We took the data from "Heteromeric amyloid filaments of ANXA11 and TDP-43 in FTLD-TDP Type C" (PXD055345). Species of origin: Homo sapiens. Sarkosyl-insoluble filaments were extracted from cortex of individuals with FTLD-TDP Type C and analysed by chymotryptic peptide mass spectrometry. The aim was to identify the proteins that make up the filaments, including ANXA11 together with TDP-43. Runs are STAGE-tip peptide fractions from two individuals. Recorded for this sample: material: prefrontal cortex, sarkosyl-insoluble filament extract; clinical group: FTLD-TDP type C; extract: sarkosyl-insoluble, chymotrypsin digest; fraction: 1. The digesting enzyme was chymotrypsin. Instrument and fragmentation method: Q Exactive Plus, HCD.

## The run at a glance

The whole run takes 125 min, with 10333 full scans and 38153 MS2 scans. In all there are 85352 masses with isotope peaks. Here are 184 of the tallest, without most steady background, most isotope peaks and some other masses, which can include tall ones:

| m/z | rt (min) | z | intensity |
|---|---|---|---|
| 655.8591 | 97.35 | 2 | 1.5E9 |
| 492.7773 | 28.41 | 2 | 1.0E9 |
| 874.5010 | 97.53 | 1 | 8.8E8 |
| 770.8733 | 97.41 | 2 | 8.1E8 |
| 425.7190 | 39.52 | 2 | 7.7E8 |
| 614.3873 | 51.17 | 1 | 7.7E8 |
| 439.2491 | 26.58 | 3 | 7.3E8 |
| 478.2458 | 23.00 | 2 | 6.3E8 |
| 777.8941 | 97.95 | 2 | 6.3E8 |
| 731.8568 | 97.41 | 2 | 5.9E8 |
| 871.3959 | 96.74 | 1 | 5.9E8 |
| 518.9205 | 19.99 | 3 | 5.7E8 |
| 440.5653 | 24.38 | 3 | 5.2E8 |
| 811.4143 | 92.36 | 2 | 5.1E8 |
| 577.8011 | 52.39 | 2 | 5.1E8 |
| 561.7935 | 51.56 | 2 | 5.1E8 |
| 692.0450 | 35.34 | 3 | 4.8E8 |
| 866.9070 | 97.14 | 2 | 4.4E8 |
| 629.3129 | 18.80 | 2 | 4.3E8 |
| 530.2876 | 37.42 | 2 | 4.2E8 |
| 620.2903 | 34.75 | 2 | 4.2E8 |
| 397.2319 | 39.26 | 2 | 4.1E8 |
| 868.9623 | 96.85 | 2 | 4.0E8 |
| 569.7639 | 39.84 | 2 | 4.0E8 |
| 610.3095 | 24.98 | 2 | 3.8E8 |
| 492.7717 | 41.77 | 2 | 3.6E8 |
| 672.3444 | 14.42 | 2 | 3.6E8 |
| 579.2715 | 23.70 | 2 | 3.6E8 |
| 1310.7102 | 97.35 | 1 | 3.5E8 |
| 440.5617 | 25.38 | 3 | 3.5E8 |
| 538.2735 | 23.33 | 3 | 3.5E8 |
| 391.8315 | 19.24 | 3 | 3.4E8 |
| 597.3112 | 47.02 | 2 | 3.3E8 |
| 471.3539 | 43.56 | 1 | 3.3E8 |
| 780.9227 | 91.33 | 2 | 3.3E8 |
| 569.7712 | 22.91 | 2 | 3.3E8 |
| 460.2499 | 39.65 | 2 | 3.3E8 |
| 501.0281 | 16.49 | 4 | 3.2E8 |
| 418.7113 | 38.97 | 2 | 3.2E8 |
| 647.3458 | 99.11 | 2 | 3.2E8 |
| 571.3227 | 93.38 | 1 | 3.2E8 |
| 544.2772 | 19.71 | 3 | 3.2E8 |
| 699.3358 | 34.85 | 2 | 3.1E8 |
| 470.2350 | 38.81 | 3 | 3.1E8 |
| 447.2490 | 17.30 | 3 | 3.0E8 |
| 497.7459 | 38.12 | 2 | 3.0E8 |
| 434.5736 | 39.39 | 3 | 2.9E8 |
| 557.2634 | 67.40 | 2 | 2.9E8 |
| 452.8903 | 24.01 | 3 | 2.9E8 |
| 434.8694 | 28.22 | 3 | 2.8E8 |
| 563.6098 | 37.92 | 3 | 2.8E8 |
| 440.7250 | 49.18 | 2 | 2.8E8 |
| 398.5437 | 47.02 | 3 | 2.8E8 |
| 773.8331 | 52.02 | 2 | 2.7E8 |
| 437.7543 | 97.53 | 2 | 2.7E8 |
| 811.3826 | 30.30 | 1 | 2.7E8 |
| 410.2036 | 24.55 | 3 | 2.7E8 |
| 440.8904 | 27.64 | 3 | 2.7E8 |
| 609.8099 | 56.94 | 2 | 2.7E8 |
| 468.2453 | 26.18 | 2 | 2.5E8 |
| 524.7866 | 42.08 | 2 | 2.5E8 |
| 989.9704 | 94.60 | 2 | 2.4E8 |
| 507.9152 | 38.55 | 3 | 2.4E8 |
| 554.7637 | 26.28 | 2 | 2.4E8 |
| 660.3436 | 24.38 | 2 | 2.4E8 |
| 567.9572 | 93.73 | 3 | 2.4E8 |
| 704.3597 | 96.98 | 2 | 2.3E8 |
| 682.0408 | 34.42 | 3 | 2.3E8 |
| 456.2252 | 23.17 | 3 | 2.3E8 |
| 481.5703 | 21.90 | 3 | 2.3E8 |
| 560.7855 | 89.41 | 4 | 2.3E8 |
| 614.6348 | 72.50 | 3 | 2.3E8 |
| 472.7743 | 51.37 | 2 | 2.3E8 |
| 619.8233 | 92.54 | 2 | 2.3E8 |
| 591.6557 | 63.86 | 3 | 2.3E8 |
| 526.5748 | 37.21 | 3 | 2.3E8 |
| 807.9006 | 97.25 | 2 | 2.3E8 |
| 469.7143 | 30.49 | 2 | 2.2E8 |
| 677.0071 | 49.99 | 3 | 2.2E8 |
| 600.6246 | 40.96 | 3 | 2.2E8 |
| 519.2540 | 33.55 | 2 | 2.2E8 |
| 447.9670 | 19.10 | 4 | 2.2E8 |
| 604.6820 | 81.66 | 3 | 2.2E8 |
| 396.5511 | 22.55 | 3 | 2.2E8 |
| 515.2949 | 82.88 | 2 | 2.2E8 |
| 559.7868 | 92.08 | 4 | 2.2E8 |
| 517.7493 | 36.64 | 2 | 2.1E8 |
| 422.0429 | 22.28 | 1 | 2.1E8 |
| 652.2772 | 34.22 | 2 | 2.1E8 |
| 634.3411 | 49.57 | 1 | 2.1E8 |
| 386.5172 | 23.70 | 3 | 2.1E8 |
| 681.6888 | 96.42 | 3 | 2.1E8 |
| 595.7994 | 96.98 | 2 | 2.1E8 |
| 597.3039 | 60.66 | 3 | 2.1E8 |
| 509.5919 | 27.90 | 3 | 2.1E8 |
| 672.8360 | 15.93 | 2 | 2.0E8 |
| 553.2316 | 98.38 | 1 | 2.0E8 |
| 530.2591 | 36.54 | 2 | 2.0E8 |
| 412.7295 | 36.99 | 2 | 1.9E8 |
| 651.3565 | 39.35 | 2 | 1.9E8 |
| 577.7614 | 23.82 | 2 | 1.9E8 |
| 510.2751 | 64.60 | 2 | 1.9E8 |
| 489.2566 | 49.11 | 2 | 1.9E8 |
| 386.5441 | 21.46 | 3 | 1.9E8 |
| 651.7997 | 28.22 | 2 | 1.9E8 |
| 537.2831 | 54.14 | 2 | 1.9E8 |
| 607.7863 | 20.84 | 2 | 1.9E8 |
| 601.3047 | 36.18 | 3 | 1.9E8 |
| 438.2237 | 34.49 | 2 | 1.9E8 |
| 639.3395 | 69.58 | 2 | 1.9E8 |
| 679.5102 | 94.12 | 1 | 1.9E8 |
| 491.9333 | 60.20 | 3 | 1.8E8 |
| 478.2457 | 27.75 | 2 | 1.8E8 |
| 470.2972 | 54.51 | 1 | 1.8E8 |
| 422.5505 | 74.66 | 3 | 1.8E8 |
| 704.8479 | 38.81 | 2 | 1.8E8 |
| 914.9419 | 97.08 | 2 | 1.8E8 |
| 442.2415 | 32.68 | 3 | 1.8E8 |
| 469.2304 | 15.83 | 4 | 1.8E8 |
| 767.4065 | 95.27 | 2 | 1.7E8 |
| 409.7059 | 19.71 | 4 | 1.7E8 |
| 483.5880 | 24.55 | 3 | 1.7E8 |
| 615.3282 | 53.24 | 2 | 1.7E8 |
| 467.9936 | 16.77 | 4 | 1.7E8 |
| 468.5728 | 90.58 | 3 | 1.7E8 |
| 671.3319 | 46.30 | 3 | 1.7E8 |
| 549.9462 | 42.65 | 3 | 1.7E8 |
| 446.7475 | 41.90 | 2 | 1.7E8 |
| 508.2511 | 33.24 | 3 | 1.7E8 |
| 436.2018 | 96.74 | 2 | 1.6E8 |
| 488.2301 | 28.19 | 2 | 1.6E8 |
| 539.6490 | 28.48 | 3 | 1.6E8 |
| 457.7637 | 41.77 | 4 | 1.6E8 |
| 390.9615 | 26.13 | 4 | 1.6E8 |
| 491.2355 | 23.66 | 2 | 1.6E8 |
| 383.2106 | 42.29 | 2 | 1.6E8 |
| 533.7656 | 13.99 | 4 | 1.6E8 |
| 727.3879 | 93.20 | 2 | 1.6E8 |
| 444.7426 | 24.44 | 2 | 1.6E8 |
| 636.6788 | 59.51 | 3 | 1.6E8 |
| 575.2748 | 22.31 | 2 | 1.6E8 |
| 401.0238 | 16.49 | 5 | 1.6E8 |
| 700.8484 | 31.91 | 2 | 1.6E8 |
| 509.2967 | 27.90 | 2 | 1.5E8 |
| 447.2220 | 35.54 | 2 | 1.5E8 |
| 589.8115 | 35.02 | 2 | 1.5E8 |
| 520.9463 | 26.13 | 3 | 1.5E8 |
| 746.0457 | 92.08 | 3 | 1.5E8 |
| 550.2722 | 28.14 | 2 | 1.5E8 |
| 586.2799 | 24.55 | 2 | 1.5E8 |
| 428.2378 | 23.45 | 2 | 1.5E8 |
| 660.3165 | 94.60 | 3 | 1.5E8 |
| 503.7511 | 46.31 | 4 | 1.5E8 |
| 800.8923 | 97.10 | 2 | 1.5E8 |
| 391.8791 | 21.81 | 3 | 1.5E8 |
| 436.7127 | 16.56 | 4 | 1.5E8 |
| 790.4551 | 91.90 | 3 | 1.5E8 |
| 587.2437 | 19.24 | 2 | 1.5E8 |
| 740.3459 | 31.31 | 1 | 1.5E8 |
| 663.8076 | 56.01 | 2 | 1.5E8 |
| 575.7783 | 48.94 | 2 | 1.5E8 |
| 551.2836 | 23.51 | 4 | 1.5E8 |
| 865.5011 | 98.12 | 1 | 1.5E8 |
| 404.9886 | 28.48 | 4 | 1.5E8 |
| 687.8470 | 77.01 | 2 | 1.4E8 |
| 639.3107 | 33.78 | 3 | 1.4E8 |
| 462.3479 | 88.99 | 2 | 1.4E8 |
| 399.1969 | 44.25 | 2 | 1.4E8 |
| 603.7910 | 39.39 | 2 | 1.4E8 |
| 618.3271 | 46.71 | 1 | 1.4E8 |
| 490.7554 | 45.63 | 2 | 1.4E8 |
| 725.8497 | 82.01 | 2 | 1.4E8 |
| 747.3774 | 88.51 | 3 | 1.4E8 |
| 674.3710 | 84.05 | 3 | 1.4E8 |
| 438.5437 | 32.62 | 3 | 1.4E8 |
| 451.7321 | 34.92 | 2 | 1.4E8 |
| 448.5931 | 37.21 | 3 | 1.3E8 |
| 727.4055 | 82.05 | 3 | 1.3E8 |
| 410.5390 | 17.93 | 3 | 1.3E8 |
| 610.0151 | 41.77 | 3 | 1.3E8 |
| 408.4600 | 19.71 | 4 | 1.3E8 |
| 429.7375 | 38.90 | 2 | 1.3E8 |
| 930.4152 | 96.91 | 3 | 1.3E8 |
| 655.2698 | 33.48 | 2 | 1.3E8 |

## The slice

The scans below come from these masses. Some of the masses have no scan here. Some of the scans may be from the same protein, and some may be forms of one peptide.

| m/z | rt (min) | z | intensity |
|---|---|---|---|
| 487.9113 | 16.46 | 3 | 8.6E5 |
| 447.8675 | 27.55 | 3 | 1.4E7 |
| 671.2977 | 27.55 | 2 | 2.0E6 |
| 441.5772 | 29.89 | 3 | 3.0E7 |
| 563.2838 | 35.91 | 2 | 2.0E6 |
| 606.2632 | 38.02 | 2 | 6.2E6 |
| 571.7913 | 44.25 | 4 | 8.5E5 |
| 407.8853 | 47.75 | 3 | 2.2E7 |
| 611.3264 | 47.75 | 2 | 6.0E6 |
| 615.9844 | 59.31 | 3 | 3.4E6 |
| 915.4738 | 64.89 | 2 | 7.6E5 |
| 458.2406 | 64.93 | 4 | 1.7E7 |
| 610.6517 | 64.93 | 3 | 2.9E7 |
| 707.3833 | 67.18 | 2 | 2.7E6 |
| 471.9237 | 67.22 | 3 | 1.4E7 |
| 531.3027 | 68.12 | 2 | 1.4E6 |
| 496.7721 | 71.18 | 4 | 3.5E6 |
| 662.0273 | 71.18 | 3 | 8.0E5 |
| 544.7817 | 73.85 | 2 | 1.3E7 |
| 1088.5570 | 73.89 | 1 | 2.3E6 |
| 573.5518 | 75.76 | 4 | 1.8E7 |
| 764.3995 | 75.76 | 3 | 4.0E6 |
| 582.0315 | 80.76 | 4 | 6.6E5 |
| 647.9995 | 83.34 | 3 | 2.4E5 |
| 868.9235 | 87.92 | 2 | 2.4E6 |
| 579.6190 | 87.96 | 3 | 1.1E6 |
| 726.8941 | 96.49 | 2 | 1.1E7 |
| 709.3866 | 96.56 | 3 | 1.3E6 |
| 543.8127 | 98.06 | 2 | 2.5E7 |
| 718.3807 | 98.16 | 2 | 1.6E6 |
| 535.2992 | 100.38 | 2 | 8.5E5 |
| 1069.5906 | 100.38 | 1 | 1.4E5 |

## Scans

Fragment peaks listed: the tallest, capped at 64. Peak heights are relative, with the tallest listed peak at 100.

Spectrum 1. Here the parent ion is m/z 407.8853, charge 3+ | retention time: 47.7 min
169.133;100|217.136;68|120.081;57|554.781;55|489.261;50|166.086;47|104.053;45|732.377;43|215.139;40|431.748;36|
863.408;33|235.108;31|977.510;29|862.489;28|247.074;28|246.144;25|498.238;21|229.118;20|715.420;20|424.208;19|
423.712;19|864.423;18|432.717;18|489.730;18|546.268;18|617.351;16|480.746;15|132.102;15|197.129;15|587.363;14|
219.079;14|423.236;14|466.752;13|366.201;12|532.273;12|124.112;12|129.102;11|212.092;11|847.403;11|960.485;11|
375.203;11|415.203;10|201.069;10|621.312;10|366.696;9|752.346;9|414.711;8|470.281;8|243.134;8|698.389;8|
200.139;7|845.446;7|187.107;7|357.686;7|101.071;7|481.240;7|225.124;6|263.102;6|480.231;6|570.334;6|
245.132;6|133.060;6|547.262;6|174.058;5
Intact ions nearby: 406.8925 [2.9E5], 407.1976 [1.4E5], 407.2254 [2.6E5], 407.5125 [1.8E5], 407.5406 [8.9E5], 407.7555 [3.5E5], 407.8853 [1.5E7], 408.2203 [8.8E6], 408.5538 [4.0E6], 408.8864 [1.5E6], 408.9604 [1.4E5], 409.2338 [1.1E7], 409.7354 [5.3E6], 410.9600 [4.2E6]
Possible peptides:
1. IMDFQRGKNL | 99%
Source protein: Matrin-3 (MATR3, P43243)
What each peak is: Q immonium (101.071) | M immonium (104.053) | F immonium (120.081) | y1 (132.102) | a2 (217.136) | internal MD-CO (219.079) | y2-NH3 (229.118) | internal DF-CO (235.108) | b2 (245.132) | y2 (246.144) | internal MD (247.074) | internal DF (263.102) | y7-NH3^2+ (423.236) | y7^2+ (431.748) | internal QRGK (470.281) | y8-NH3^2+ (480.746) | y8^2+ (489.261) | y9-NH3^2+ (546.268) | internal DFQR (547.262) | y9^2+ (554.781) | y5-NH3 (570.334) | y5 (587.363) | y6-NH3 (698.389) | y6 (715.420) | y7 (862.489) | y8-NH3 (960.485) | y8 (977.510)

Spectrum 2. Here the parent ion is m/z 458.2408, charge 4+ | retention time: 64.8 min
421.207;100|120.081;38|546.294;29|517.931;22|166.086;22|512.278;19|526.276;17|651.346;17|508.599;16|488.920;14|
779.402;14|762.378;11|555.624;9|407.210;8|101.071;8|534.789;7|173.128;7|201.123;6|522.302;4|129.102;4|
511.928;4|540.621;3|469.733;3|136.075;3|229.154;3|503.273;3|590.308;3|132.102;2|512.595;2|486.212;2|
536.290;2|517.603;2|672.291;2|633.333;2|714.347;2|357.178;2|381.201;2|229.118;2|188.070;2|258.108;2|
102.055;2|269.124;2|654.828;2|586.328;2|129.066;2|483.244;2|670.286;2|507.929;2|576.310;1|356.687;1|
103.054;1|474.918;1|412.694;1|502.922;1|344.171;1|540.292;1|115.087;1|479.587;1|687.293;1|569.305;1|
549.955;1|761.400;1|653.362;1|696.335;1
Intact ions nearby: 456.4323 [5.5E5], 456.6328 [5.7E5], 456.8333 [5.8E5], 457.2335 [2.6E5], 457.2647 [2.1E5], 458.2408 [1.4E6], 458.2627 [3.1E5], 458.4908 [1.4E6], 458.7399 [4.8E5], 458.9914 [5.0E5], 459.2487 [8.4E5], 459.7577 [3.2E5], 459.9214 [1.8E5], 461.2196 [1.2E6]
Possible peptides:
1. ERMGRGPGPLQERSLF | 99%
Source protein: Matrin-3 (MATR3, P43243)
What each peak is: Q immonium (101.071) | a1 (102.055) | F immonium (120.081) | y1 (166.086) | internal SL-CO (173.128) | internal SL (201.123) | internal QE (258.108) | b2-NH3 (269.124) | b6^2+ (344.171) | y6-H2O^2+ (381.201) | b8-NH3^2+ (412.694) | b8^2+ (421.207) | b9^2+ (469.733) | b13^3+ (488.920) | b14^3+ (517.931) | y4 (522.302) | b10^2+ (526.276) | b15^3+ (555.624) | b11^2+ (590.308) | y5-H2O (633.333) | y5 (651.346) | b12^2+ (654.828) | y6-H2O (761.400) | y6-NH3 (762.378) | y6 (779.402)

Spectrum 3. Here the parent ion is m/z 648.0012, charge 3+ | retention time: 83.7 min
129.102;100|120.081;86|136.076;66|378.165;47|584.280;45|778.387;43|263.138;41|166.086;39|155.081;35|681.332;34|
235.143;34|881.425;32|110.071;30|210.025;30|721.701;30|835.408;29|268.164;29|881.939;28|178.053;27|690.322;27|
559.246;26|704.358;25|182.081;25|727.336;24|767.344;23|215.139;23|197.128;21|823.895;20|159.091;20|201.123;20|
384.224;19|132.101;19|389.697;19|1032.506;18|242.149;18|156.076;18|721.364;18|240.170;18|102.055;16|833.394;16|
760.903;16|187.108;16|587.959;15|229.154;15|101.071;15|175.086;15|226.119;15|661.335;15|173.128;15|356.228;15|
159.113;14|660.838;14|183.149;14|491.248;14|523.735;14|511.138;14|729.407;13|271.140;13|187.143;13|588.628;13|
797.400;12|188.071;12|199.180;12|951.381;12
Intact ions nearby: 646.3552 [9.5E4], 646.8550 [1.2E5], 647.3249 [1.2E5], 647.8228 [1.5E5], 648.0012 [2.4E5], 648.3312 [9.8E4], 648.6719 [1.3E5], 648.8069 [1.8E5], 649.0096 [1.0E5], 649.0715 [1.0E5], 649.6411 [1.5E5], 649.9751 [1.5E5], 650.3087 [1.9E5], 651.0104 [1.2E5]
Possible peptides:
1. QQSTNPAPGILGPPPPSFH | 90%
Source protein: Matrin-3 (MATR3, P43243)
What each peak is: a1 (101.071) | H immonium (110.071) | F immonium (120.081) | y1 (156.076) | internal APG (226.119) | internal PGI (268.164) | y7^2+ (389.697) | b5 (559.246) | y5 (584.280) | y6 (681.332) | b7 (727.336) | y7 (778.387) | y8 (835.408)

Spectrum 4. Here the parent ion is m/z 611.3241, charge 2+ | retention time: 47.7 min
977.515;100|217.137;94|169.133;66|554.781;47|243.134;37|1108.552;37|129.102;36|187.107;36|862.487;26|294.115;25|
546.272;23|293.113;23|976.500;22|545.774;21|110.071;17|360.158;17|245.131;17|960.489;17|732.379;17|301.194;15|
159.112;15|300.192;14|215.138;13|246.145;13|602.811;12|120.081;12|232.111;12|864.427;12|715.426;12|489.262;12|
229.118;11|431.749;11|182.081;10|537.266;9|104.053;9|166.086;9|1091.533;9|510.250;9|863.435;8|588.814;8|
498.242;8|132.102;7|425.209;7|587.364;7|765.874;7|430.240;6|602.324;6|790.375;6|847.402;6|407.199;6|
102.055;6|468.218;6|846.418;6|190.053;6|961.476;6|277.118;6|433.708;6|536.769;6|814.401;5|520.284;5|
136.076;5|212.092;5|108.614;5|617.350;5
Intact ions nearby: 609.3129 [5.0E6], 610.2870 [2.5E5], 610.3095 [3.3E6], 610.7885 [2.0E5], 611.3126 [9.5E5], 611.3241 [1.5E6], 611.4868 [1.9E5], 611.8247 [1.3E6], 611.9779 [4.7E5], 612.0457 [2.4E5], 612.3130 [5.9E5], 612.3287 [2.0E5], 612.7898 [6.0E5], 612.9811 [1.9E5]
Same neutral mass as scan 1, at another charge and at about the same time. Recurring here: scan 1's y2, y5, y6, y7, y7^2+, y8, y8^2+ and y9^2+.
Possible peptides:
1. IMDFQRGKNL | 99%
Source protein: Matrin-3 (MATR3, P43243)
What each peak is: M immonium (104.053) | F immonium (120.081) | y1 (132.102) | a2 (217.137) | y2-NH3 (229.118) | b2 (245.131) | y2 (246.145) | b3 (360.158) | y7^2+ (431.749) | y8^2+ (489.262) | b9-H2O^2+ (536.769) | b9-NH3^2+ (537.266) | b9^2+ (545.774) | y9-NH3^2+ (546.272) | y9^2+ (554.781) | y5 (587.364) | prec-H2O^2+ (602.324) | prec-NH3^2+ (602.811) | y6 (715.426) | y7 (862.487) | y8-NH3 (960.489) | b8 (976.500) | y8 (977.515) | y9-NH3 (1091.533) | y9 (1108.552)

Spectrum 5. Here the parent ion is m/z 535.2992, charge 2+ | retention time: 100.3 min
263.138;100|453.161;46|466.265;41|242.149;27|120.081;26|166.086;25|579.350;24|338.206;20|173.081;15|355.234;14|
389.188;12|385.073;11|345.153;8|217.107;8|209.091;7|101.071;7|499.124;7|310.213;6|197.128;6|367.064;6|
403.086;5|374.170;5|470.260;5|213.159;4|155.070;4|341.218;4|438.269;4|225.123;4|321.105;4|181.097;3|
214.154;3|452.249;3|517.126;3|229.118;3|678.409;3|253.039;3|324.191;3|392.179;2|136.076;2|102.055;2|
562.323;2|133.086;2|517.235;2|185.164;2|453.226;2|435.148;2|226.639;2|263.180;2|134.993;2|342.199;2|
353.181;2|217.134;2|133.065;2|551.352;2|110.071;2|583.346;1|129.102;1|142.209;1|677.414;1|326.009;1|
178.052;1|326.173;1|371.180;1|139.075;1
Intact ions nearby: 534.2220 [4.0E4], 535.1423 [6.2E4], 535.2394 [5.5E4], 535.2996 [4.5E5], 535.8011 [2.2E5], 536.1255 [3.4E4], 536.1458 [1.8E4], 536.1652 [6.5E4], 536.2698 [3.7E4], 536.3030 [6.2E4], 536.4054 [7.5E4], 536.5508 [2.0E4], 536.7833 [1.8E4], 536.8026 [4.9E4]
Possible peptides:
1. [Gln->pyro-Glu]-QLLQLVEPF | 99%
Source protein: Matrin-3 (MATR3, P43243)
What each peak is: Q immonium (101.071) | E immonium (102.055) | F immonium (120.081) | y1 (166.086) | internal LV-CO (185.164) | a2 (197.128) | internal LV (213.159) | internal LQ-CO (214.154) | b2 (225.123) | internal VE (229.118) | internal LQ (242.149) | y2 (263.138) | a3 (310.213) | internal LVE-H2O (324.191) | b3 (338.206) | internal QLV (341.218) | internal LVE (342.199) | internal LLQ (355.234) | y3-H2O (374.170) | y3 (392.179) | a4 (438.269) | b4 (466.265) | internal QLVE (470.260) | a5 (551.352) | b5-NH3 (562.323) | b5 (579.350) | b6 (678.409)

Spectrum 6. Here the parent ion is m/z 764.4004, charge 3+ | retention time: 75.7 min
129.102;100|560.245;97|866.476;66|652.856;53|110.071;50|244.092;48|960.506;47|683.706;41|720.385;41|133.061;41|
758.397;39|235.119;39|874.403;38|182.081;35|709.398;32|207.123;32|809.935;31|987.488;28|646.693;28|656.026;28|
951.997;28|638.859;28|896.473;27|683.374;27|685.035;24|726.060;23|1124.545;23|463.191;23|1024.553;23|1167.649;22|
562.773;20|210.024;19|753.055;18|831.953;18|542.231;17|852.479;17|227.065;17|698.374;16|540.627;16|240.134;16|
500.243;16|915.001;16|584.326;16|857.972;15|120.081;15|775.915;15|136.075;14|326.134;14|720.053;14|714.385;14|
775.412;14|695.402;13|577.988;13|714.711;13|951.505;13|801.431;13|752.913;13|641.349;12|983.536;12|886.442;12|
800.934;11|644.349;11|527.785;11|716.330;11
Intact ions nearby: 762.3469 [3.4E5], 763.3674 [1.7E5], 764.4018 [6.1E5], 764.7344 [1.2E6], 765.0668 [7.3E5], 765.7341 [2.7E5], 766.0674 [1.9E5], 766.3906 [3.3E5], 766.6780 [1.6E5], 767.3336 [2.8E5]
Possible peptides:
1. DQKQELGRVIHLSNLPHSGY | 99%
Source protein: Matrin-3 (MATR3, P43243)
What each peak is: H immonium (110.071) | Y immonium (136.075) | y1 (182.081) | internal PH-CO (207.123) | b2-NH3 (227.065) | internal PH (235.119) | b2 (244.092) | y3 (326.134) | y4 (463.191) | b4 (500.243) | b9^2+ (527.785) | y5-H2O (542.231) | y5 (560.245) | y10^2+ (562.773) | b10^2+ (584.326) | b11-NH3^2+ (644.349) | b11^2+ (652.856) | y18^3+ (683.374) | y18^3+ isotope (683.706) | b12^2+ (709.398) | y19^3+ (726.060) | b13^2+ (752.913) | prec-H2O^3+ (758.397) | y14^2+ (775.412) | y14^2+ isotope (775.915) | b14-H2O^2+ (800.934) | b14-H2O^2+ isotope (801.431) | b14^2+ (809.935) | y15^2+ (831.953) | b15^2+ (866.476) | y8 (874.403) | y16^2+ (896.473) | b16^2+ (915.001) | y17-H2O^2+ (951.505) | y17-NH3^2+ (951.997) | y17^2+ (960.506) | b17^2+ (983.536) | y9 (987.488) | y18^2+ (1024.553) | y10 (1124.545) | b10 (1167.649)

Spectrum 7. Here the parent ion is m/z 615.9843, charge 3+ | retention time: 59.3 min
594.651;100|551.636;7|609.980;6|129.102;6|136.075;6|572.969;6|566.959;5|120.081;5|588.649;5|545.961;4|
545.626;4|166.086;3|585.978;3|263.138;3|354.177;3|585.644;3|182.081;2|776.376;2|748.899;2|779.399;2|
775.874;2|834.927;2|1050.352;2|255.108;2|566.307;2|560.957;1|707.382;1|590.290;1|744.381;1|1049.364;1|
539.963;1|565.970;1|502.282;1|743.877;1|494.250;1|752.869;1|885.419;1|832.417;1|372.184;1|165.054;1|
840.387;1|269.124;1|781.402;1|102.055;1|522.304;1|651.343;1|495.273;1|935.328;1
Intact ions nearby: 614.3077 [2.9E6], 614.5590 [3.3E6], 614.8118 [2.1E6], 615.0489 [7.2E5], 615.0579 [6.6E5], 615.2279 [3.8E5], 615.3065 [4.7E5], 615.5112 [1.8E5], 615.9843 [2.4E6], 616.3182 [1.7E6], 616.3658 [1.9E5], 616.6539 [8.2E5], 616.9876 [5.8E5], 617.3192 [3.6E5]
Compared with scan 2, this peptide measures about 16.00 Da heavier. Recurring here: that scan's y1, y4, y5 and y6.
Possible peptides:
1. ERM[Oxidation]GRGPGPLQERSLF | 90%
Source protein: Matrin-3 (MATR3, P43243)
What each peak is: a1 (102.055) | F immonium (120.081) | y1 (166.086) | b2-NH3 (269.124) | y8^2+ (495.273) | y4 (522.304) | y15^3+ (572.969) | prec-CH4SO^3+ (594.651) | prec-H2O^3+ (609.980) | y5 (651.343) | y13^2+ (707.382) | b14-NH3^2+ (775.874) | b14-NH3^2+ isotope (776.376) | y6 (779.399) | b15-NH3^2+ (832.417)

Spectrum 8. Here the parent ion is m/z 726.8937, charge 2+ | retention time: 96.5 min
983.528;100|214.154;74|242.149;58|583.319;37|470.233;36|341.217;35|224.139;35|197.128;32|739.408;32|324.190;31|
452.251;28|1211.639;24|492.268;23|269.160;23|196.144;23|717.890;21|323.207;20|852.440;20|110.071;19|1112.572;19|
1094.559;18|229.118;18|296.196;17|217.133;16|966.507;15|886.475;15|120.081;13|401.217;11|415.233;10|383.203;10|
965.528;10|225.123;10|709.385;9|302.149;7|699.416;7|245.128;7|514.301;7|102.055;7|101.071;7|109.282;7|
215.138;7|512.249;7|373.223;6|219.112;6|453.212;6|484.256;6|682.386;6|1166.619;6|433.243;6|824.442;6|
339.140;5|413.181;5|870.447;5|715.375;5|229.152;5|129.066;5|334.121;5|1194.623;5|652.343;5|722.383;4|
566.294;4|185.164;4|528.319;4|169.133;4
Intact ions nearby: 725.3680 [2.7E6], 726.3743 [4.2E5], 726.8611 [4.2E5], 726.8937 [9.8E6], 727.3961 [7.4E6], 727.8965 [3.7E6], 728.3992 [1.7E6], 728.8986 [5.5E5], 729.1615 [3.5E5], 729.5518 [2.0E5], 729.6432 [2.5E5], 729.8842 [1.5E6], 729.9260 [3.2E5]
Possible peptides:
1. QLVEPFGVISNHL | 99%
Source protein: Matrin-3 (MATR3, P43243)
What each peak is: a1 (101.071) | E immonium (102.055) | H immonium (110.071) | F immonium (120.081) | a2 (214.154) | internal PF-CO (217.133) | b2-H2O (224.139) | b2-NH3 (225.123) | internal VE (229.118) | b2 (242.149) | internal PF (245.128) | y2 (269.160) | internal PFG (302.149) | b3-H2O (323.207) | b3-NH3 (324.190) | internal SNH (339.140) | b3 (341.217) | y3 (383.203) | internal PFGV (401.217) | b4-H2O (452.251) | y4-NH3 (453.212) | y4 (470.233) | y9^2+ (492.268) | internal PFGVI (514.301) | y5-NH3 (566.294) | y5 (583.319) | b12-H2O^2+ (652.343) | y6 (682.386) | prec-H2O^2+ (717.890) | y7-NH3 (722.383) | y7 (739.408) | y8 (886.475) | y9-NH3 (966.507) | y9 (983.528) | y10-H2O (1094.559) | y10 (1112.572) | b11-H2O (1166.619) | y11-NH3 (1194.623) | y11 (1211.639)

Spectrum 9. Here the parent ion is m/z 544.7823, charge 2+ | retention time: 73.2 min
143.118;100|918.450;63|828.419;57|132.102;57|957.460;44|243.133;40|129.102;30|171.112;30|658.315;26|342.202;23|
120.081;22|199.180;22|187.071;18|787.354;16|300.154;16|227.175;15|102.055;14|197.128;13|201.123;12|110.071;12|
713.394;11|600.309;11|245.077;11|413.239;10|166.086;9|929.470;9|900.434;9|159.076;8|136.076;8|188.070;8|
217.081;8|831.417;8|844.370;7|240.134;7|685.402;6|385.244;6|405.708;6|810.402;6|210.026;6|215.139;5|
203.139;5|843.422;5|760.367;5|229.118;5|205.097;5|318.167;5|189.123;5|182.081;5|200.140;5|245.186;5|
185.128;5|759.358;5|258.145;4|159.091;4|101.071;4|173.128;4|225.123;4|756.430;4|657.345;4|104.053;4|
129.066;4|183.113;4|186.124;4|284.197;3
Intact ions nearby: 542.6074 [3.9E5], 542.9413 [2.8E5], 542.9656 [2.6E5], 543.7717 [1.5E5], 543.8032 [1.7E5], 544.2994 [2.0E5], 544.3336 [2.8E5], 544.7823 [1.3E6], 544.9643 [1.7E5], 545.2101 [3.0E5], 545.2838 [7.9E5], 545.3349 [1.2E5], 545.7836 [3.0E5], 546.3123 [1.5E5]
Possible peptides:
1. GLSARDLDEL | 99%
Source protein: Matrin-3 (MATR3, P43243)
What each peak is: E immonium (102.055) | y1 (132.102) | a2 (143.118) | internal SA (159.076) | b2 (171.112) | internal LS-CO (173.128) | internal LS-H2O (183.113) | internal LS (201.123) | internal DE-CO (217.081) | internal DL (229.118) | b3-H2O (240.134) | y2-H2O (243.133) | internal DE (245.077) | b3 (258.145) | b8-H2O^2+ (405.708) | b6 (600.309) | a7 (685.402) | b7 (713.394) | b8-H2O (810.402) | b8 (828.419) | y7 (831.417) | y8-H2O (900.434) | y8 (918.450) | a9 (929.470) | b9 (957.460)

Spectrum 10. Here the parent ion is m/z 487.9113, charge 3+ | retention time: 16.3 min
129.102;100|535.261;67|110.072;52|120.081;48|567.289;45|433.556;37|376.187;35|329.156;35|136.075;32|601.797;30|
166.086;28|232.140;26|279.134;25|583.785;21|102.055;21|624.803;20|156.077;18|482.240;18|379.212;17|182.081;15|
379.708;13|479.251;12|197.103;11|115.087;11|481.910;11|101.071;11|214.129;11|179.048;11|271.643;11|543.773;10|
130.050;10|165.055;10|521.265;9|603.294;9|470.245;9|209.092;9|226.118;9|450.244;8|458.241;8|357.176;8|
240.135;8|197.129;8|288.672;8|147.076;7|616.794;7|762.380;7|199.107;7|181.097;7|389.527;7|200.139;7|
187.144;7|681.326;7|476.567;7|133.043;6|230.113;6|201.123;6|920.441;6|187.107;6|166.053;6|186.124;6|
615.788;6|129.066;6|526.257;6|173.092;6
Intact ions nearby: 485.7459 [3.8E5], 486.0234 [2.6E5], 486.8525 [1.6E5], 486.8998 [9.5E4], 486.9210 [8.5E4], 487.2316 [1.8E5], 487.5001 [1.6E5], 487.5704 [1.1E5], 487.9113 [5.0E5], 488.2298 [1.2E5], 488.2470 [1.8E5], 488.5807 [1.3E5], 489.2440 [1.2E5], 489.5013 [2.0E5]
Possible peptides:
1. GRDGRSATREPPY | 99%
Source protein: Matrin-3 (MATR3, P43243)
What each peak is: E immonium (102.055) | Y immonium (136.075) | b3-H2O^2+ (156.077) | internal AT (173.092) | y1 (182.081) | b2-NH3 (197.103) | b2 (214.129) | b5^2+ (271.643) | y2 (279.134) | b3 (329.156) | y3 (376.187) | b9-H2O^2+ (470.245) | b9^2+ (479.251) | prec-H2O^3+ (481.910) | prec-NH3^3+ (482.240) | b10-NH3^2+ (535.261) | b10^2+ (543.773) | y10^2+ (567.289) | b11-NH3^2+ (583.785) | y11-H2O^2+ (615.788) | y11^2+ (624.803) | y6 (762.380) | y8 (920.441)

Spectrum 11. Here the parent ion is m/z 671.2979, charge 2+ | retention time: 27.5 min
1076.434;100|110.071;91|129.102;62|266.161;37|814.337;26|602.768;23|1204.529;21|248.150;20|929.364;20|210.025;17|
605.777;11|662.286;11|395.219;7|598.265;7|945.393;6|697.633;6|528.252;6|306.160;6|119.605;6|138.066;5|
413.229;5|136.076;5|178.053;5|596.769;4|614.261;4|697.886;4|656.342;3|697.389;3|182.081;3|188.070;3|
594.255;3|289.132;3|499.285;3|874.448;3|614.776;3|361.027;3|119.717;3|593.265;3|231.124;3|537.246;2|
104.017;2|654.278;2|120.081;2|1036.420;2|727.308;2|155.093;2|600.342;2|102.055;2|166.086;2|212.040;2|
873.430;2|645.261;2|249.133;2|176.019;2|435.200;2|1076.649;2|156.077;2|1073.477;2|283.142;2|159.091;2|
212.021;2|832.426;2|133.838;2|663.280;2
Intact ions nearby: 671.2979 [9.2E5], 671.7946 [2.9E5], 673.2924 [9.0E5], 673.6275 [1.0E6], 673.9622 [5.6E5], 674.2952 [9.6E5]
Possible peptides:
1. HKFDSEYERM | 99%
Source protein: Matrin-3 (MATR3, P43243)
What each peak is: E immonium (102.055) | H immonium (110.071) | F immonium (120.081) | Y immonium (136.076) | b2-H2O (248.150) | b2-NH3 (249.133) | b2 (266.161) | y2-NH3 (289.132) | y2 (306.160) | b3-H2O (395.219) | b3 (413.229) | y3 (435.200) | b4 (528.252) | y9-NH3^2+ (594.255) | b9^2+ (596.769) | y4 (598.265) | y9^2+ (602.768) | prec-H2O^2+ (662.286) | y5 (727.308) | y6 (814.337) | y7 (929.364) | y8 (1076.434) | y9 (1204.529)

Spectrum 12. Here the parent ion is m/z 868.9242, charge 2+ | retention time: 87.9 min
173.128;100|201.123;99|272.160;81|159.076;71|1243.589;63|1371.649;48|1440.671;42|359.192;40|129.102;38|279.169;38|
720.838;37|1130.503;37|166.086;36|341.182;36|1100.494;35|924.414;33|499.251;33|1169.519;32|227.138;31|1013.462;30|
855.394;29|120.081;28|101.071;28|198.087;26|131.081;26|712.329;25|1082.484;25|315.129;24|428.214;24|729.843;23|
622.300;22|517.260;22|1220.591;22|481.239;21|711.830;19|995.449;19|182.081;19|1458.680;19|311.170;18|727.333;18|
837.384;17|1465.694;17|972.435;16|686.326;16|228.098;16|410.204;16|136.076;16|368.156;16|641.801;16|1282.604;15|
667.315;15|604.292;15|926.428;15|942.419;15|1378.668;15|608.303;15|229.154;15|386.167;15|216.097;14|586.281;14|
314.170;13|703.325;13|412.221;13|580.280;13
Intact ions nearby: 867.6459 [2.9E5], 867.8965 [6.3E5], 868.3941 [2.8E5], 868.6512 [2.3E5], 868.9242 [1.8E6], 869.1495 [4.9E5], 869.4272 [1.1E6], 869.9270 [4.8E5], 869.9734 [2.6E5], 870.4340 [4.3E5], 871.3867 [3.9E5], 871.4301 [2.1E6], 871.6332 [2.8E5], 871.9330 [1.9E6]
Possible peptides:
1. SALSSASTSSHNLQSIF | 99%
Source protein: Matrin-3 (MATR3, P43243)
What each peak is: Q immonium (101.071) | F immonium (120.081) | a2 (131.081) | b2 (159.076) | y1 (166.086) | internal LS-CO (173.128) | internal QS-H2O (198.087) | internal LS (201.123) | internal QS (216.097) | b3 (272.160) | y2 (279.169) | b4-H2O (341.182) | b4 (359.192) | b5-H2O (428.214) | b6-H2O (499.251) | b6 (517.260) | b7-H2O (586.281) | b7 (604.292) | b13^2+ (622.300) | b14^2+ (686.326) | b15-H2O^2+ (720.838) | b15^2+ (729.843) | b12 (1130.503) | y11 (1220.591) | b13 (1243.589) | b14 (1371.649) | y13 (1378.668) | b15-H2O (1440.671) | b15 (1458.680) | y14 (1465.694)

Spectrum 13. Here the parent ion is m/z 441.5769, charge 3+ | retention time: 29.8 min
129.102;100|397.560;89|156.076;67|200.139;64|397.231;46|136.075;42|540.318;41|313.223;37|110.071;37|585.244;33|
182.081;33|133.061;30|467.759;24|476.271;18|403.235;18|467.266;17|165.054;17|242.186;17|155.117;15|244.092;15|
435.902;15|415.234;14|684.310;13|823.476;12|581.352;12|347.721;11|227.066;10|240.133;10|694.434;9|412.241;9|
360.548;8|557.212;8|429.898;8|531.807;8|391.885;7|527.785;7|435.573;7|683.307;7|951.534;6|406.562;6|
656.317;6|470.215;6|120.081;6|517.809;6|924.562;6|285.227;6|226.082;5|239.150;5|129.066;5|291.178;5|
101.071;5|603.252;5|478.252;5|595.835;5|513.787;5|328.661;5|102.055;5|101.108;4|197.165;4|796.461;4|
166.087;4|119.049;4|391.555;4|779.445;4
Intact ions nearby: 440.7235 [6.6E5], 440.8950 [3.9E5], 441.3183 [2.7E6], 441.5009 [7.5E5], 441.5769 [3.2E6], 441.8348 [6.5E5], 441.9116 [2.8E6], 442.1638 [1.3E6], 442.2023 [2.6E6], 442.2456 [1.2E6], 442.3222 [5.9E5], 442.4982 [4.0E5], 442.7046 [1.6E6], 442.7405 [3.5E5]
Relative to scan 6, the neutral mass is about 968.47 Da lighter. Recurring here: scan 6's b2 and b9^2+. Moved by the same mass, divided by the ion's charge: scan 6's y10 to 156.076 (y1 here), y14^2+ to 291.178 (y5^2+ here), y15^2+ to 347.721 (y6^2+ here), y16^2+ to 412.241 (y7^2+ here), y17^2+ to 476.271 (y8^2+ here).
Possible peptides:
1. DQKQELGRVIH | 99%
Source protein: Matrin-3 (MATR3, P43243)
What each peak is: Q immonium (101.071) | K immonium (101.108) | E immonium (102.055) | H immonium (110.071) | y1 (156.076) | b2-H2O (226.082) | b2-NH3 (227.066) | b2 (244.092) | y5^2+ (291.178) | y6^2+ (347.721) | y9^3+ (360.548) | y7-H2O^2+ (403.235) | y7^2+ (412.241) | prec-H2O^3+ (435.573) | prec-NH3^3+ (435.902) | y8-H2O^2+ (467.266) | y8-NH3^2+ (467.759) | y8^2+ (476.271) | b8^2+ (478.252) | b9^2+ (527.785) | y9-NH3^2+ (531.807) | y9^2+ (540.318) | y5 (581.352) | y10-NH3^2+ (595.835) | y6 (694.434) | y7 (823.476) | y8 (951.534)

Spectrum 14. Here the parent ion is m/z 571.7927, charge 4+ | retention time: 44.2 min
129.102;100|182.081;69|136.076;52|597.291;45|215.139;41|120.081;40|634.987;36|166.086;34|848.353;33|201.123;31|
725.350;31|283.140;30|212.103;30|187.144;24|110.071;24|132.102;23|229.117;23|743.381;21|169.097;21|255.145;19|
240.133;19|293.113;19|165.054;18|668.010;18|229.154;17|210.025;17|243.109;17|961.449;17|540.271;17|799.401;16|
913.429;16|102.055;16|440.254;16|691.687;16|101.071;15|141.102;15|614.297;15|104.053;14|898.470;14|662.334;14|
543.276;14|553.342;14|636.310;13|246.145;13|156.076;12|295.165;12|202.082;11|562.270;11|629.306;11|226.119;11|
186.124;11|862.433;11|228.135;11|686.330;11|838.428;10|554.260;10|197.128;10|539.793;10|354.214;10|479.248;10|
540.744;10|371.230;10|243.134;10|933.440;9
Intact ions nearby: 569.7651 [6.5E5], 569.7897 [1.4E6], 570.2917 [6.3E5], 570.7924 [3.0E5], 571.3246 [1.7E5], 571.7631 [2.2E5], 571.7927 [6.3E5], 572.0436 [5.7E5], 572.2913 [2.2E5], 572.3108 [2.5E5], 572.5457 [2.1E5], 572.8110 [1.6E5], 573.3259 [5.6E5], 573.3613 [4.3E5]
Possible peptides:
1. GGPAVGPRGNLGAGNGNLQGPRHM | 90%
Source protein: Matrin-3 (MATR3, P43243)
What each peak is: Q immonium (101.071) | M immonium (104.053) | H immonium (110.071) | b3 (212.103) | internal GPA (226.119) | internal AVG (228.135) | internal AGN (243.109) | a4 (255.145) | b4 (283.140) | y4 (540.271) | y10^2+ (562.270) | y5 (597.291) | y19^3+ (634.987) | y20^3+ (668.010) | y21^3+ (691.687) | y6 (725.350) | y7 (838.428)

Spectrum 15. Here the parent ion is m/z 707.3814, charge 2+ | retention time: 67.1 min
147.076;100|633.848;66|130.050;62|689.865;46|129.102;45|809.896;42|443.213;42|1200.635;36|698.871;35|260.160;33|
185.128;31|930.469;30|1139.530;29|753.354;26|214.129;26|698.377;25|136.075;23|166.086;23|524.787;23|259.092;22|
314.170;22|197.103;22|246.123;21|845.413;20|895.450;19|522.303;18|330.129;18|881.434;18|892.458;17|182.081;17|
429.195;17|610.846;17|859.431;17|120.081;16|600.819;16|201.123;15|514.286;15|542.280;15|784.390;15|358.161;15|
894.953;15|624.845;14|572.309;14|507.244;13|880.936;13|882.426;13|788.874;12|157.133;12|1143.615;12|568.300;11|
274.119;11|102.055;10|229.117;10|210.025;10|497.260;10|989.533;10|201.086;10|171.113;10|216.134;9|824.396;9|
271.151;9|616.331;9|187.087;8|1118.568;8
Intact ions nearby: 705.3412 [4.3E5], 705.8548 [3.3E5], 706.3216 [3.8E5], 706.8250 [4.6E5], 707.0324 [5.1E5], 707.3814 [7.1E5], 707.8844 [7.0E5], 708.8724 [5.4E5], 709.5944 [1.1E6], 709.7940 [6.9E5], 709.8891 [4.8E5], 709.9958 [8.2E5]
Possible peptides:
1. GRGPGPLQERSLF | 99%
Source protein: Matrin-3 (MATR3, P43243)
What each peak is: E immonium (102.055) | F immonium (120.081) | y1 (166.086) | b2-NH3 (197.103) | b2 (214.129) | b3 (271.151) | y4 (522.303) | b10^2+ (524.787) | b11^2+ (568.300) | y10^2+ (572.309) | y11^2+ (600.819) | b12-NH3^2+ (616.331) | b12^2+ (624.845) | prec-H2O^2+ (698.377) | prec-NH3^2+ (698.871) | b9 (892.458) | y8 (989.533) | b11-NH3 (1118.568) | y10 (1143.615) | y11 (1200.635)

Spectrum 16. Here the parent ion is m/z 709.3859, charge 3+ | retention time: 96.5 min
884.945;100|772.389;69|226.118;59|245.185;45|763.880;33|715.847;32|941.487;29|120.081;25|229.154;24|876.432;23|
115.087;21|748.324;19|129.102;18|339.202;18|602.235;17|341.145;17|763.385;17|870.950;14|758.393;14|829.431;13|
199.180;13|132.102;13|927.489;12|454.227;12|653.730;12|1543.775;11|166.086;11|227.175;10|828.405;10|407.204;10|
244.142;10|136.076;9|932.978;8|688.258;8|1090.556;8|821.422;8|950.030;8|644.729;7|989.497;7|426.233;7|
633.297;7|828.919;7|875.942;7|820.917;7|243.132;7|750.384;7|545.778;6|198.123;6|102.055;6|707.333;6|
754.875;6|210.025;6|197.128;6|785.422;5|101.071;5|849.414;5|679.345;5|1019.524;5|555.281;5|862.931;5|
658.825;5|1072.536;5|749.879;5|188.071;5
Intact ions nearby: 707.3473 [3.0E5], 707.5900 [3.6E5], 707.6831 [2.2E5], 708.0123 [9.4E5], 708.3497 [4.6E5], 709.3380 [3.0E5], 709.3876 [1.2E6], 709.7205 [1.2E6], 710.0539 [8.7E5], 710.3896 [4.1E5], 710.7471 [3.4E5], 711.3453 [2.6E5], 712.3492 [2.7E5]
Possible peptides:
1. SRYPEDKITPENLPQILL | 99%
Source protein: Matrin-3 (MATR3, P43243)
What each peak is: Q immonium (101.071) | E immonium (102.055) | y1 (132.102) | Y immonium (136.076) | internal PQ-CO (198.123) | internal PQ (226.118) | y2-H2O (227.175) | b2 (244.142) | y2 (245.185) | internal LPQ (339.202) | internal PEN (341.145) | b3 (407.204) | internal PENL (454.227) | b9^2+ (545.778) | b5 (633.297) | b11^2+ (658.825) | b12-NH3^2+ (707.333) | b12^2+ (715.847) | b6 (748.324) | b13-H2O^2+ (763.385) | b13-NH3^2+ (763.880) | b13^2+ (772.389) | b14^2+ (820.917) | b14^2+ isotope (821.422) | b15-H2O^2+ (875.942) | b15^2+ (884.945) | b16-NH3^2+ (932.978) | b16^2+ (941.487) | b8 (989.497) | b9-H2O (1072.536) | b9 (1090.556) | b13 (1543.775)

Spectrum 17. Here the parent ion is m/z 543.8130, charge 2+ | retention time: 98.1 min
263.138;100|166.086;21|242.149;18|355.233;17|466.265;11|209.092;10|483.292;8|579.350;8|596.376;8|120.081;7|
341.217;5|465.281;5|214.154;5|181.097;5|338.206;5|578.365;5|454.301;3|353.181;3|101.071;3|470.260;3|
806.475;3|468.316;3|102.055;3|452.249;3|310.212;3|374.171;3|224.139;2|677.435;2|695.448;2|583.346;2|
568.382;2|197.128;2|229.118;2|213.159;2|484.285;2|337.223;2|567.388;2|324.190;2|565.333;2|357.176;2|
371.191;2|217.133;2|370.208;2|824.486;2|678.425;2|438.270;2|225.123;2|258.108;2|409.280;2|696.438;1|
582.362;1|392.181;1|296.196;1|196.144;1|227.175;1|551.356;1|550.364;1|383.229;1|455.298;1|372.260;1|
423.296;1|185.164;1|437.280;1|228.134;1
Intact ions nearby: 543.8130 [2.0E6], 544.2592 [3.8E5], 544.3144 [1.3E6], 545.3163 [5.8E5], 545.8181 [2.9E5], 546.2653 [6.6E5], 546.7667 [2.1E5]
Against scan 5, this peptide measures about 17.03 Da heavier. Shared peaks include that scan's y1, y2 and y3. Shifted by that mass: that scan's b2 to 242.149, b3 to 355.233, b4 to 483.292, b5 to 596.376, b6 to 695.448.
Possible peptides:
1. QLLQLVEPF | 99%
Source protein: Matrin-3 (MATR3, P43243)
What each peak is: a1 (101.071) | E immonium (102.055) | F immonium (120.081) | y1 (166.086) | internal LV-CO (185.164) | internal LV (213.159) | a2 (214.154) | b2-H2O (224.139) | b2-NH3 (225.123) | internal LL (227.175) | internal VE (229.118) | b2 (242.149) | y2 (263.138) | b3-H2O (337.223) | b3-NH3 (338.206) | internal QLV (341.217) | b3 (355.233) | y3-H2O (374.171) | y3 (392.181) | internal LQLV (454.301) | a4 (455.298) | b4-H2O (465.281) | b4-NH3 (466.265) | internal LLQL (468.316) | internal QLVE (470.260) | b4 (483.292) | a5 (568.382) | b5-H2O (578.365) | b5-NH3 (579.350) | b5 (596.376) | b6-H2O (677.435) | b6 (695.448) | b7-H2O (806.475) | b7 (824.486)

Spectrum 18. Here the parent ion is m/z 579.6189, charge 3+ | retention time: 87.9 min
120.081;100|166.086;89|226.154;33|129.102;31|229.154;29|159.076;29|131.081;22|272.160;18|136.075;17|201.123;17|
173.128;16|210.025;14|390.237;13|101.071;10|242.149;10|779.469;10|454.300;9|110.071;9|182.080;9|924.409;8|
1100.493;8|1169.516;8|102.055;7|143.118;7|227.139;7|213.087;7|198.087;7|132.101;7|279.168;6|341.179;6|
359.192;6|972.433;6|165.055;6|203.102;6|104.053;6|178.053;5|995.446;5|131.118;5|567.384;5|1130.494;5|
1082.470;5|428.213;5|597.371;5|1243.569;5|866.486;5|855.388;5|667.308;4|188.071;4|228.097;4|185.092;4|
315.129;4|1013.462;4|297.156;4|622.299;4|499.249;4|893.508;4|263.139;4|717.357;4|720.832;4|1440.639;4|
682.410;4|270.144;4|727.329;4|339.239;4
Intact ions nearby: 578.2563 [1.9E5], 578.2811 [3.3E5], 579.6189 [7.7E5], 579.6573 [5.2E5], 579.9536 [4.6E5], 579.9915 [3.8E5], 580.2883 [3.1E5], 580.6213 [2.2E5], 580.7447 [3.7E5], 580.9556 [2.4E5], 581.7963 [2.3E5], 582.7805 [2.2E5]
Same neutral mass as scan 12, in a different charge state and at about the same time. Shared peaks include that scan's b2, b3, b4, b13^2+, y1 and y2.
Possible peptides:
1. SALSSASTSSHNLQSIF | 90%
Source protein: Matrin-3 (MATR3, P43243)
What each peak is: Q immonium (101.071) | H immonium (110.071) | F immonium (120.081) | a2 (131.081) | b2 (159.076) | y1 (166.086) | internal LS-CO (173.128) | internal LS (201.123) | internal LQ (242.149) | b3 (272.160) | y2 (279.168) | b4-H2O (341.179) | b4 (359.192) | b5-H2O (428.213) | b6-H2O (499.249) | b13^2+ (622.299) | b15-H2O^2+ (720.832)

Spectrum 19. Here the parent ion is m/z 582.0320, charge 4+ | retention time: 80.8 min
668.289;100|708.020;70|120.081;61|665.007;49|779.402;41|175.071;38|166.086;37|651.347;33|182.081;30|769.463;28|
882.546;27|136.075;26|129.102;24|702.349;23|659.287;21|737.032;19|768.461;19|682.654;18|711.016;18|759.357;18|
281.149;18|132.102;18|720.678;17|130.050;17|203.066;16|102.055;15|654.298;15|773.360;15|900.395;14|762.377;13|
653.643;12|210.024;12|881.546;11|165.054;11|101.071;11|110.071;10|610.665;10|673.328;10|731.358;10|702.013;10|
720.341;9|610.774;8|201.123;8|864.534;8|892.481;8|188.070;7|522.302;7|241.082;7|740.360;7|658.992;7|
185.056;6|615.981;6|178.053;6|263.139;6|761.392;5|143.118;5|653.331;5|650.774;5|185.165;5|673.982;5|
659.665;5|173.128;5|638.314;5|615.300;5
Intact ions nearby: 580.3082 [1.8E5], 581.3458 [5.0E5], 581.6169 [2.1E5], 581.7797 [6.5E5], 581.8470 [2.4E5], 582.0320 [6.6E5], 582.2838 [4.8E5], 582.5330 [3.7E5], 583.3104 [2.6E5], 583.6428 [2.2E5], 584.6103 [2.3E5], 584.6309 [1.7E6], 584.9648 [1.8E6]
Possible peptides:
1. DSEYERMGRGPGPLQERSLF isolated at M+1 | 99%
Source protein: Matrin-3 (MATR3, P43243)
What each peak is: Q immonium (101.071) | E immonium (102.055) | F immonium (120.081) | Y immonium (136.075) | y1 (166.086) | internal SL-CO (173.128) | a2 (175.071) | b2-H2O (185.056) | internal SL (201.123) | b2 (203.066) | y4 (522.302) | y5 (651.347) | b17^3+ (653.643) | b12-H2O^2+ (659.287) | y17^3+ (665.007) | b12^2+ (668.289) | b18^3+ (682.654) | y18^3+ (708.020) | b19^3+ (720.341) | b19^3+ isotope (720.678) | y19^3+ (737.032) | y6-H2O (761.392) | y6-NH3 (762.377) | b14^2+ (773.360) | y6 (779.402) | y7 (892.481)

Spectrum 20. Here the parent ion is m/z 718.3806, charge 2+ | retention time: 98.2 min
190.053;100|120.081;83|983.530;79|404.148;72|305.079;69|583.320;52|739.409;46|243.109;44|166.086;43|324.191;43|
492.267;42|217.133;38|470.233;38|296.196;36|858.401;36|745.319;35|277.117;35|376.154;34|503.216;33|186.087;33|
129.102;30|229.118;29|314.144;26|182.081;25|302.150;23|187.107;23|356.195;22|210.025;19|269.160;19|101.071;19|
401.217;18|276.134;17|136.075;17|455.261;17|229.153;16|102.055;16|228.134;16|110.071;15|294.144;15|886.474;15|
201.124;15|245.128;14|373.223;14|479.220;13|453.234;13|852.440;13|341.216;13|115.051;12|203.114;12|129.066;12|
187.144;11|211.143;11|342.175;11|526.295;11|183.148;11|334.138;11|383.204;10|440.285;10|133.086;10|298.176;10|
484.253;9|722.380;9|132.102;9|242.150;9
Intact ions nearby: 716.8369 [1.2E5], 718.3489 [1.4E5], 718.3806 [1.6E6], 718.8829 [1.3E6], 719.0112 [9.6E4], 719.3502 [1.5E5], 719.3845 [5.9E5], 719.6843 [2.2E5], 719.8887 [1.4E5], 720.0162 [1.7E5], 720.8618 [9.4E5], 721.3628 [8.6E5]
Compared with scan 8, the neutral mass is about 17.03 Da lighter. Shared peaks include scan 8's y2, y3, y4, y5, y7, y8, y9 and y9^2+. Shifted by that mass: that scan's b3 to 324.191.
Possible peptides:
1. [Gln->pyro-Glu]-QLVEPFGVISNHL | 99%
Source protein: Matrin-3 (MATR3, P43243)
What each peak is: Q immonium (101.071) | E immonium (102.055) | H immonium (110.071) | F immonium (120.081) | y1 (132.102) | y2 (269.160) | a3 (296.196) | internal PFG (302.150) | b3 (324.191) | y3 (383.204) | internal PFGV (401.217) | b4 (453.234) | y4 (470.233) | y9^2+ (492.267) | y5 (583.320) | y7-NH3 (722.380) | y7 (739.409) | y8 (886.474) | y9 (983.530)

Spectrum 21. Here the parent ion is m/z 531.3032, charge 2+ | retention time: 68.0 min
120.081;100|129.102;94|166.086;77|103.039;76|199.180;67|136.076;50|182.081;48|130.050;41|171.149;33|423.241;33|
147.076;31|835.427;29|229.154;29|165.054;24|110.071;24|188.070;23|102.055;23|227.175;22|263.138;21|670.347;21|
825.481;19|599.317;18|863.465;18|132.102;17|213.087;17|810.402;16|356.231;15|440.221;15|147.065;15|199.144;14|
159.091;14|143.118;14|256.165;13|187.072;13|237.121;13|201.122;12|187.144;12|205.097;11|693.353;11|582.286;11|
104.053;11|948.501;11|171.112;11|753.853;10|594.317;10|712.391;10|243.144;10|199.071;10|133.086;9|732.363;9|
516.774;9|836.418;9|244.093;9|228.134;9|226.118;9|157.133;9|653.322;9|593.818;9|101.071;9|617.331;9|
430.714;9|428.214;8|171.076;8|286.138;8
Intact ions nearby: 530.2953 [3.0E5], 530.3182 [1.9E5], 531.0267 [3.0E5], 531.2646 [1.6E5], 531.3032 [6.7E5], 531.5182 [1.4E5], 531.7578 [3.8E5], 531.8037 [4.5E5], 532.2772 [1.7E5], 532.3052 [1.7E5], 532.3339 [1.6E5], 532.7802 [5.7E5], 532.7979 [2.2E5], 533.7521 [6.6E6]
Possible peptides:
1. ILNKINEAF | 98%
Source protein: Matrin-3 (MATR3, P43243)
What each peak is: E immonium (102.055) | F immonium (120.081) | y1 (166.086) | a2 (199.180) | b2 (227.175) | y2 (237.121) | internal LNK (356.231) | internal INEA (428.214) | b7 (825.481) | y7 (835.427)

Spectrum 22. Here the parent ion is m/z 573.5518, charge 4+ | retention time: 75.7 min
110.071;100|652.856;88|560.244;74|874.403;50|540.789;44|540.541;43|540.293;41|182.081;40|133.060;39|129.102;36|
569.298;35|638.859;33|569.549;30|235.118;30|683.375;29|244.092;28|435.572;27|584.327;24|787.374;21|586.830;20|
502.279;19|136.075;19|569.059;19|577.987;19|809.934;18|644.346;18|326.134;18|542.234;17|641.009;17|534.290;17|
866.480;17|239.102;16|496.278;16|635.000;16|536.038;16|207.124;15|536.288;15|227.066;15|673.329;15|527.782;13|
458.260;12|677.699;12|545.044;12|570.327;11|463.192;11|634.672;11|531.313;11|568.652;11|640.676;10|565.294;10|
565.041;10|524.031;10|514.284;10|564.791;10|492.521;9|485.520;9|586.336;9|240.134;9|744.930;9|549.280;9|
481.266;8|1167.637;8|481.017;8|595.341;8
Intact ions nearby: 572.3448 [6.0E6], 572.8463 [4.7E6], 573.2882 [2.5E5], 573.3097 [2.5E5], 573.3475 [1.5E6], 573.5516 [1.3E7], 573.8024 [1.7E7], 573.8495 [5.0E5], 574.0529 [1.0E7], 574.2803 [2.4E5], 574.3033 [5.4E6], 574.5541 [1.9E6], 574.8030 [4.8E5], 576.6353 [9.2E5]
The same neutral mass as scan 6, at another charge and at about the same time. Recurring here: that scan's b14^2+, b15^2+, y1, y3, y4, y5, y8 and y18^3+.
Possible peptides:
1. DQKQELGRVIHLSNLPHSGY | 99%
Source protein: Matrin-3 (MATR3, P43243)
What each peak is: H immonium (110.071) | Y immonium (136.075) | y1 (182.081) | internal PH-CO (207.124) | b2-NH3 (227.066) | internal PH (235.118) | y2 (239.102) | b2 (244.092) | y3 (326.134) | b11^3+ (435.572) | y4 (463.192) | b13^3+ (502.279) | b9^2+ (527.782) | b14^3+ (540.293) | y5-H2O (542.234) | y5 (560.244) | prec-NH3^4+ (569.298) | prec-NH3^4+ isotope (569.549) | b15^3+ (577.987) | b10^2+ (584.327) | y17^3+ (640.676) | y17^3+ isotope (641.009) | b11-NH3^2+ (644.346) | b11^2+ (652.856) | y6 (673.329) | y18^3+ (683.375) | y7 (787.374) | b14^2+ (809.934) | b15^2+ (866.480) | y8 (874.403) | b10 (1167.637)

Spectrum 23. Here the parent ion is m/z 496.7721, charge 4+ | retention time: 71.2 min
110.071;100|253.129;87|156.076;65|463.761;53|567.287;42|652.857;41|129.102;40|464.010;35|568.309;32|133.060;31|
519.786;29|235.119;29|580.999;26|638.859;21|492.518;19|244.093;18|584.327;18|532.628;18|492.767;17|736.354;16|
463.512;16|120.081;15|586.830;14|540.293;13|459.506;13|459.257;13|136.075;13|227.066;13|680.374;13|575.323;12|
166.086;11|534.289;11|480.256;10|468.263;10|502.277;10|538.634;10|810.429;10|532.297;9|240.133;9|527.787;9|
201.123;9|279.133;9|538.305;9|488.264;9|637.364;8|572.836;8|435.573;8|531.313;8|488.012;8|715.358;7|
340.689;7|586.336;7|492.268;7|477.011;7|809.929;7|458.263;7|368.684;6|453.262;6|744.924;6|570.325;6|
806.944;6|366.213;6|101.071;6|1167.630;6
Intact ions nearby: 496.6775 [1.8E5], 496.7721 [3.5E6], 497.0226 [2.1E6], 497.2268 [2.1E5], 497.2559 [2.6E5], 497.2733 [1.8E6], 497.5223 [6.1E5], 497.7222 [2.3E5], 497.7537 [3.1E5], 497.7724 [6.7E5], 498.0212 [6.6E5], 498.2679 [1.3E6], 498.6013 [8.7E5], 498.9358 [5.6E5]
Compared with scan 22, the neutral mass is about 307.12 Da lighter. The peaks in common include that scan's b2, b9^2+, b10^2+, b11^2+, b11^3+, b13^3+, b14^2+ and b14^3+. Moved by the same mass: scan 22's y4 to 156.076 (y1 here), y5 to 253.129 (y2 here), y6 to 366.213 (y3 here), y7 to 480.256 (y4 here), y8 to 567.287 (y5 here).
Possible peptides:
1. DQKQELGRVIHLSNLPH | 99%
Source protein: Matrin-3 (MATR3, P43243)
What each peak is: Q immonium (101.071) | H immonium (110.071) | y1 (156.076) | internal LS (201.123) | b2-NH3 (227.066) | y2-H2O (235.119) | b2 (244.093) | y2 (253.129) | y6^2+ (340.689) | y3 (366.213) | b11^3+ (435.573) | y4 (480.256) | prec-H2O^4+ (492.268) | prec-NH3^4+ (492.518) | prec-NH3^4+ isotope (492.767) | b13^3+ (502.277) | b9^2+ (527.787) | y14^3+ (538.305) | b14^3+ (540.293) | y5 (567.287) | b10-H2O^2+ (575.323) | y15^3+ (580.999) | b10^2+ (584.327) | b11^2+ (652.857) | y6 (680.374) | y14^2+ (806.944) | b14^2+ (809.929) | b14^2+ isotope (810.429)

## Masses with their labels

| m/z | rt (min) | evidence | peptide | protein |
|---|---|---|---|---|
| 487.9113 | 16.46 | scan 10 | GRDGRSATREPPY | MATR3 |
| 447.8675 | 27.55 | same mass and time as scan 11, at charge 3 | HKFDSEYERM | MATR3 |
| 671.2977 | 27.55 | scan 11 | HKFDSEYERM | MATR3 |
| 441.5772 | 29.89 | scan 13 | DQKQELGRVIH | MATR3 |
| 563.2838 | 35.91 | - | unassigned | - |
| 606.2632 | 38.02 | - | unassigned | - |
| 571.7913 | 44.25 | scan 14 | GGPAVGPRGNLGAGNGNLQGPRHM | MATR3 |
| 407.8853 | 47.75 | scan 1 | IMDFQRGKNL | MATR3 |
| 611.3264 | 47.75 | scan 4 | IMDFQRGKNL | MATR3 |
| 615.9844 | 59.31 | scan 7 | ERM[Oxidation]GRGPGPLQERSLF | MATR3 |
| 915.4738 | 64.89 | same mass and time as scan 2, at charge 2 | ERMGRGPGPLQERSLF | MATR3 |
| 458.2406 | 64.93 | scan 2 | ERMGRGPGPLQERSLF | MATR3 |
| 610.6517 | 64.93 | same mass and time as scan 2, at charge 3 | ERMGRGPGPLQERSLF | MATR3 |
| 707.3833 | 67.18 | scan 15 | GRGPGPLQERSLF | MATR3 |
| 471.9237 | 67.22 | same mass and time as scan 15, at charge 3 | GRGPGPLQERSLF | MATR3 |
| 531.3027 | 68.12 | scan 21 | ILNKINEAF | MATR3 |
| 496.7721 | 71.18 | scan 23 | DQKQELGRVIHLSNLPH | MATR3 |
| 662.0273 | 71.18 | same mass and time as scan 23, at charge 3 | DQKQELGRVIHLSNLPH | MATR3 |
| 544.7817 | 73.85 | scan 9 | GLSARDLDEL | MATR3 |
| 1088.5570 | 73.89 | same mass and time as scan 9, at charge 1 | GLSARDLDEL | MATR3 |
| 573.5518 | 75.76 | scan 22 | DQKQELGRVIHLSNLPHSGY | MATR3 |
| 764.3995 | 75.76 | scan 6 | DQKQELGRVIHLSNLPHSGY | MATR3 |
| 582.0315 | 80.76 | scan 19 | DSEYERMGRGPGPLQERSLF isolated at M+1 | MATR3 |
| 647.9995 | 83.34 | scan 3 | QQSTNPAPGILGPPPPSFH | MATR3 |
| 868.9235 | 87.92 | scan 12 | SALSSASTSSHNLQSIF | MATR3 |
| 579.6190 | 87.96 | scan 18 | SALSSASTSSHNLQSIF | MATR3 |
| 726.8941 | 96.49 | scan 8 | QLVEPFGVISNHL | MATR3 |
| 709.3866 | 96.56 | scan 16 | SRYPEDKITPENLPQILL | MATR3 |
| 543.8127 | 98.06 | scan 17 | QLLQLVEPF | MATR3 |
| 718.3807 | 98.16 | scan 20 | [Gln->pyro-Glu]-QLVEPFGVISNHL | MATR3 |
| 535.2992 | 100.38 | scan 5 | [Gln->pyro-Glu]-QLLQLVEPF | MATR3 |
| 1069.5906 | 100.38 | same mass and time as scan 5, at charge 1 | [Gln->pyro-Glu]-QLLQLVEPF | MATR3 |

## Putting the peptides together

- Scans 1, 2, 3, 4, 5, 6, 7, 8, 9, 10, 11, 12, 13, 14, 15, 16, 17, 18, 19, 20, 21, 22 and 23: 17 peptides of Matrin-3 (MATR3, P43243). These scans cover residues 71-87, 116-143, 159-171, 244-266, 346-364, 366-389, 402-411, 414-438 and 489-508 of its 847 residues.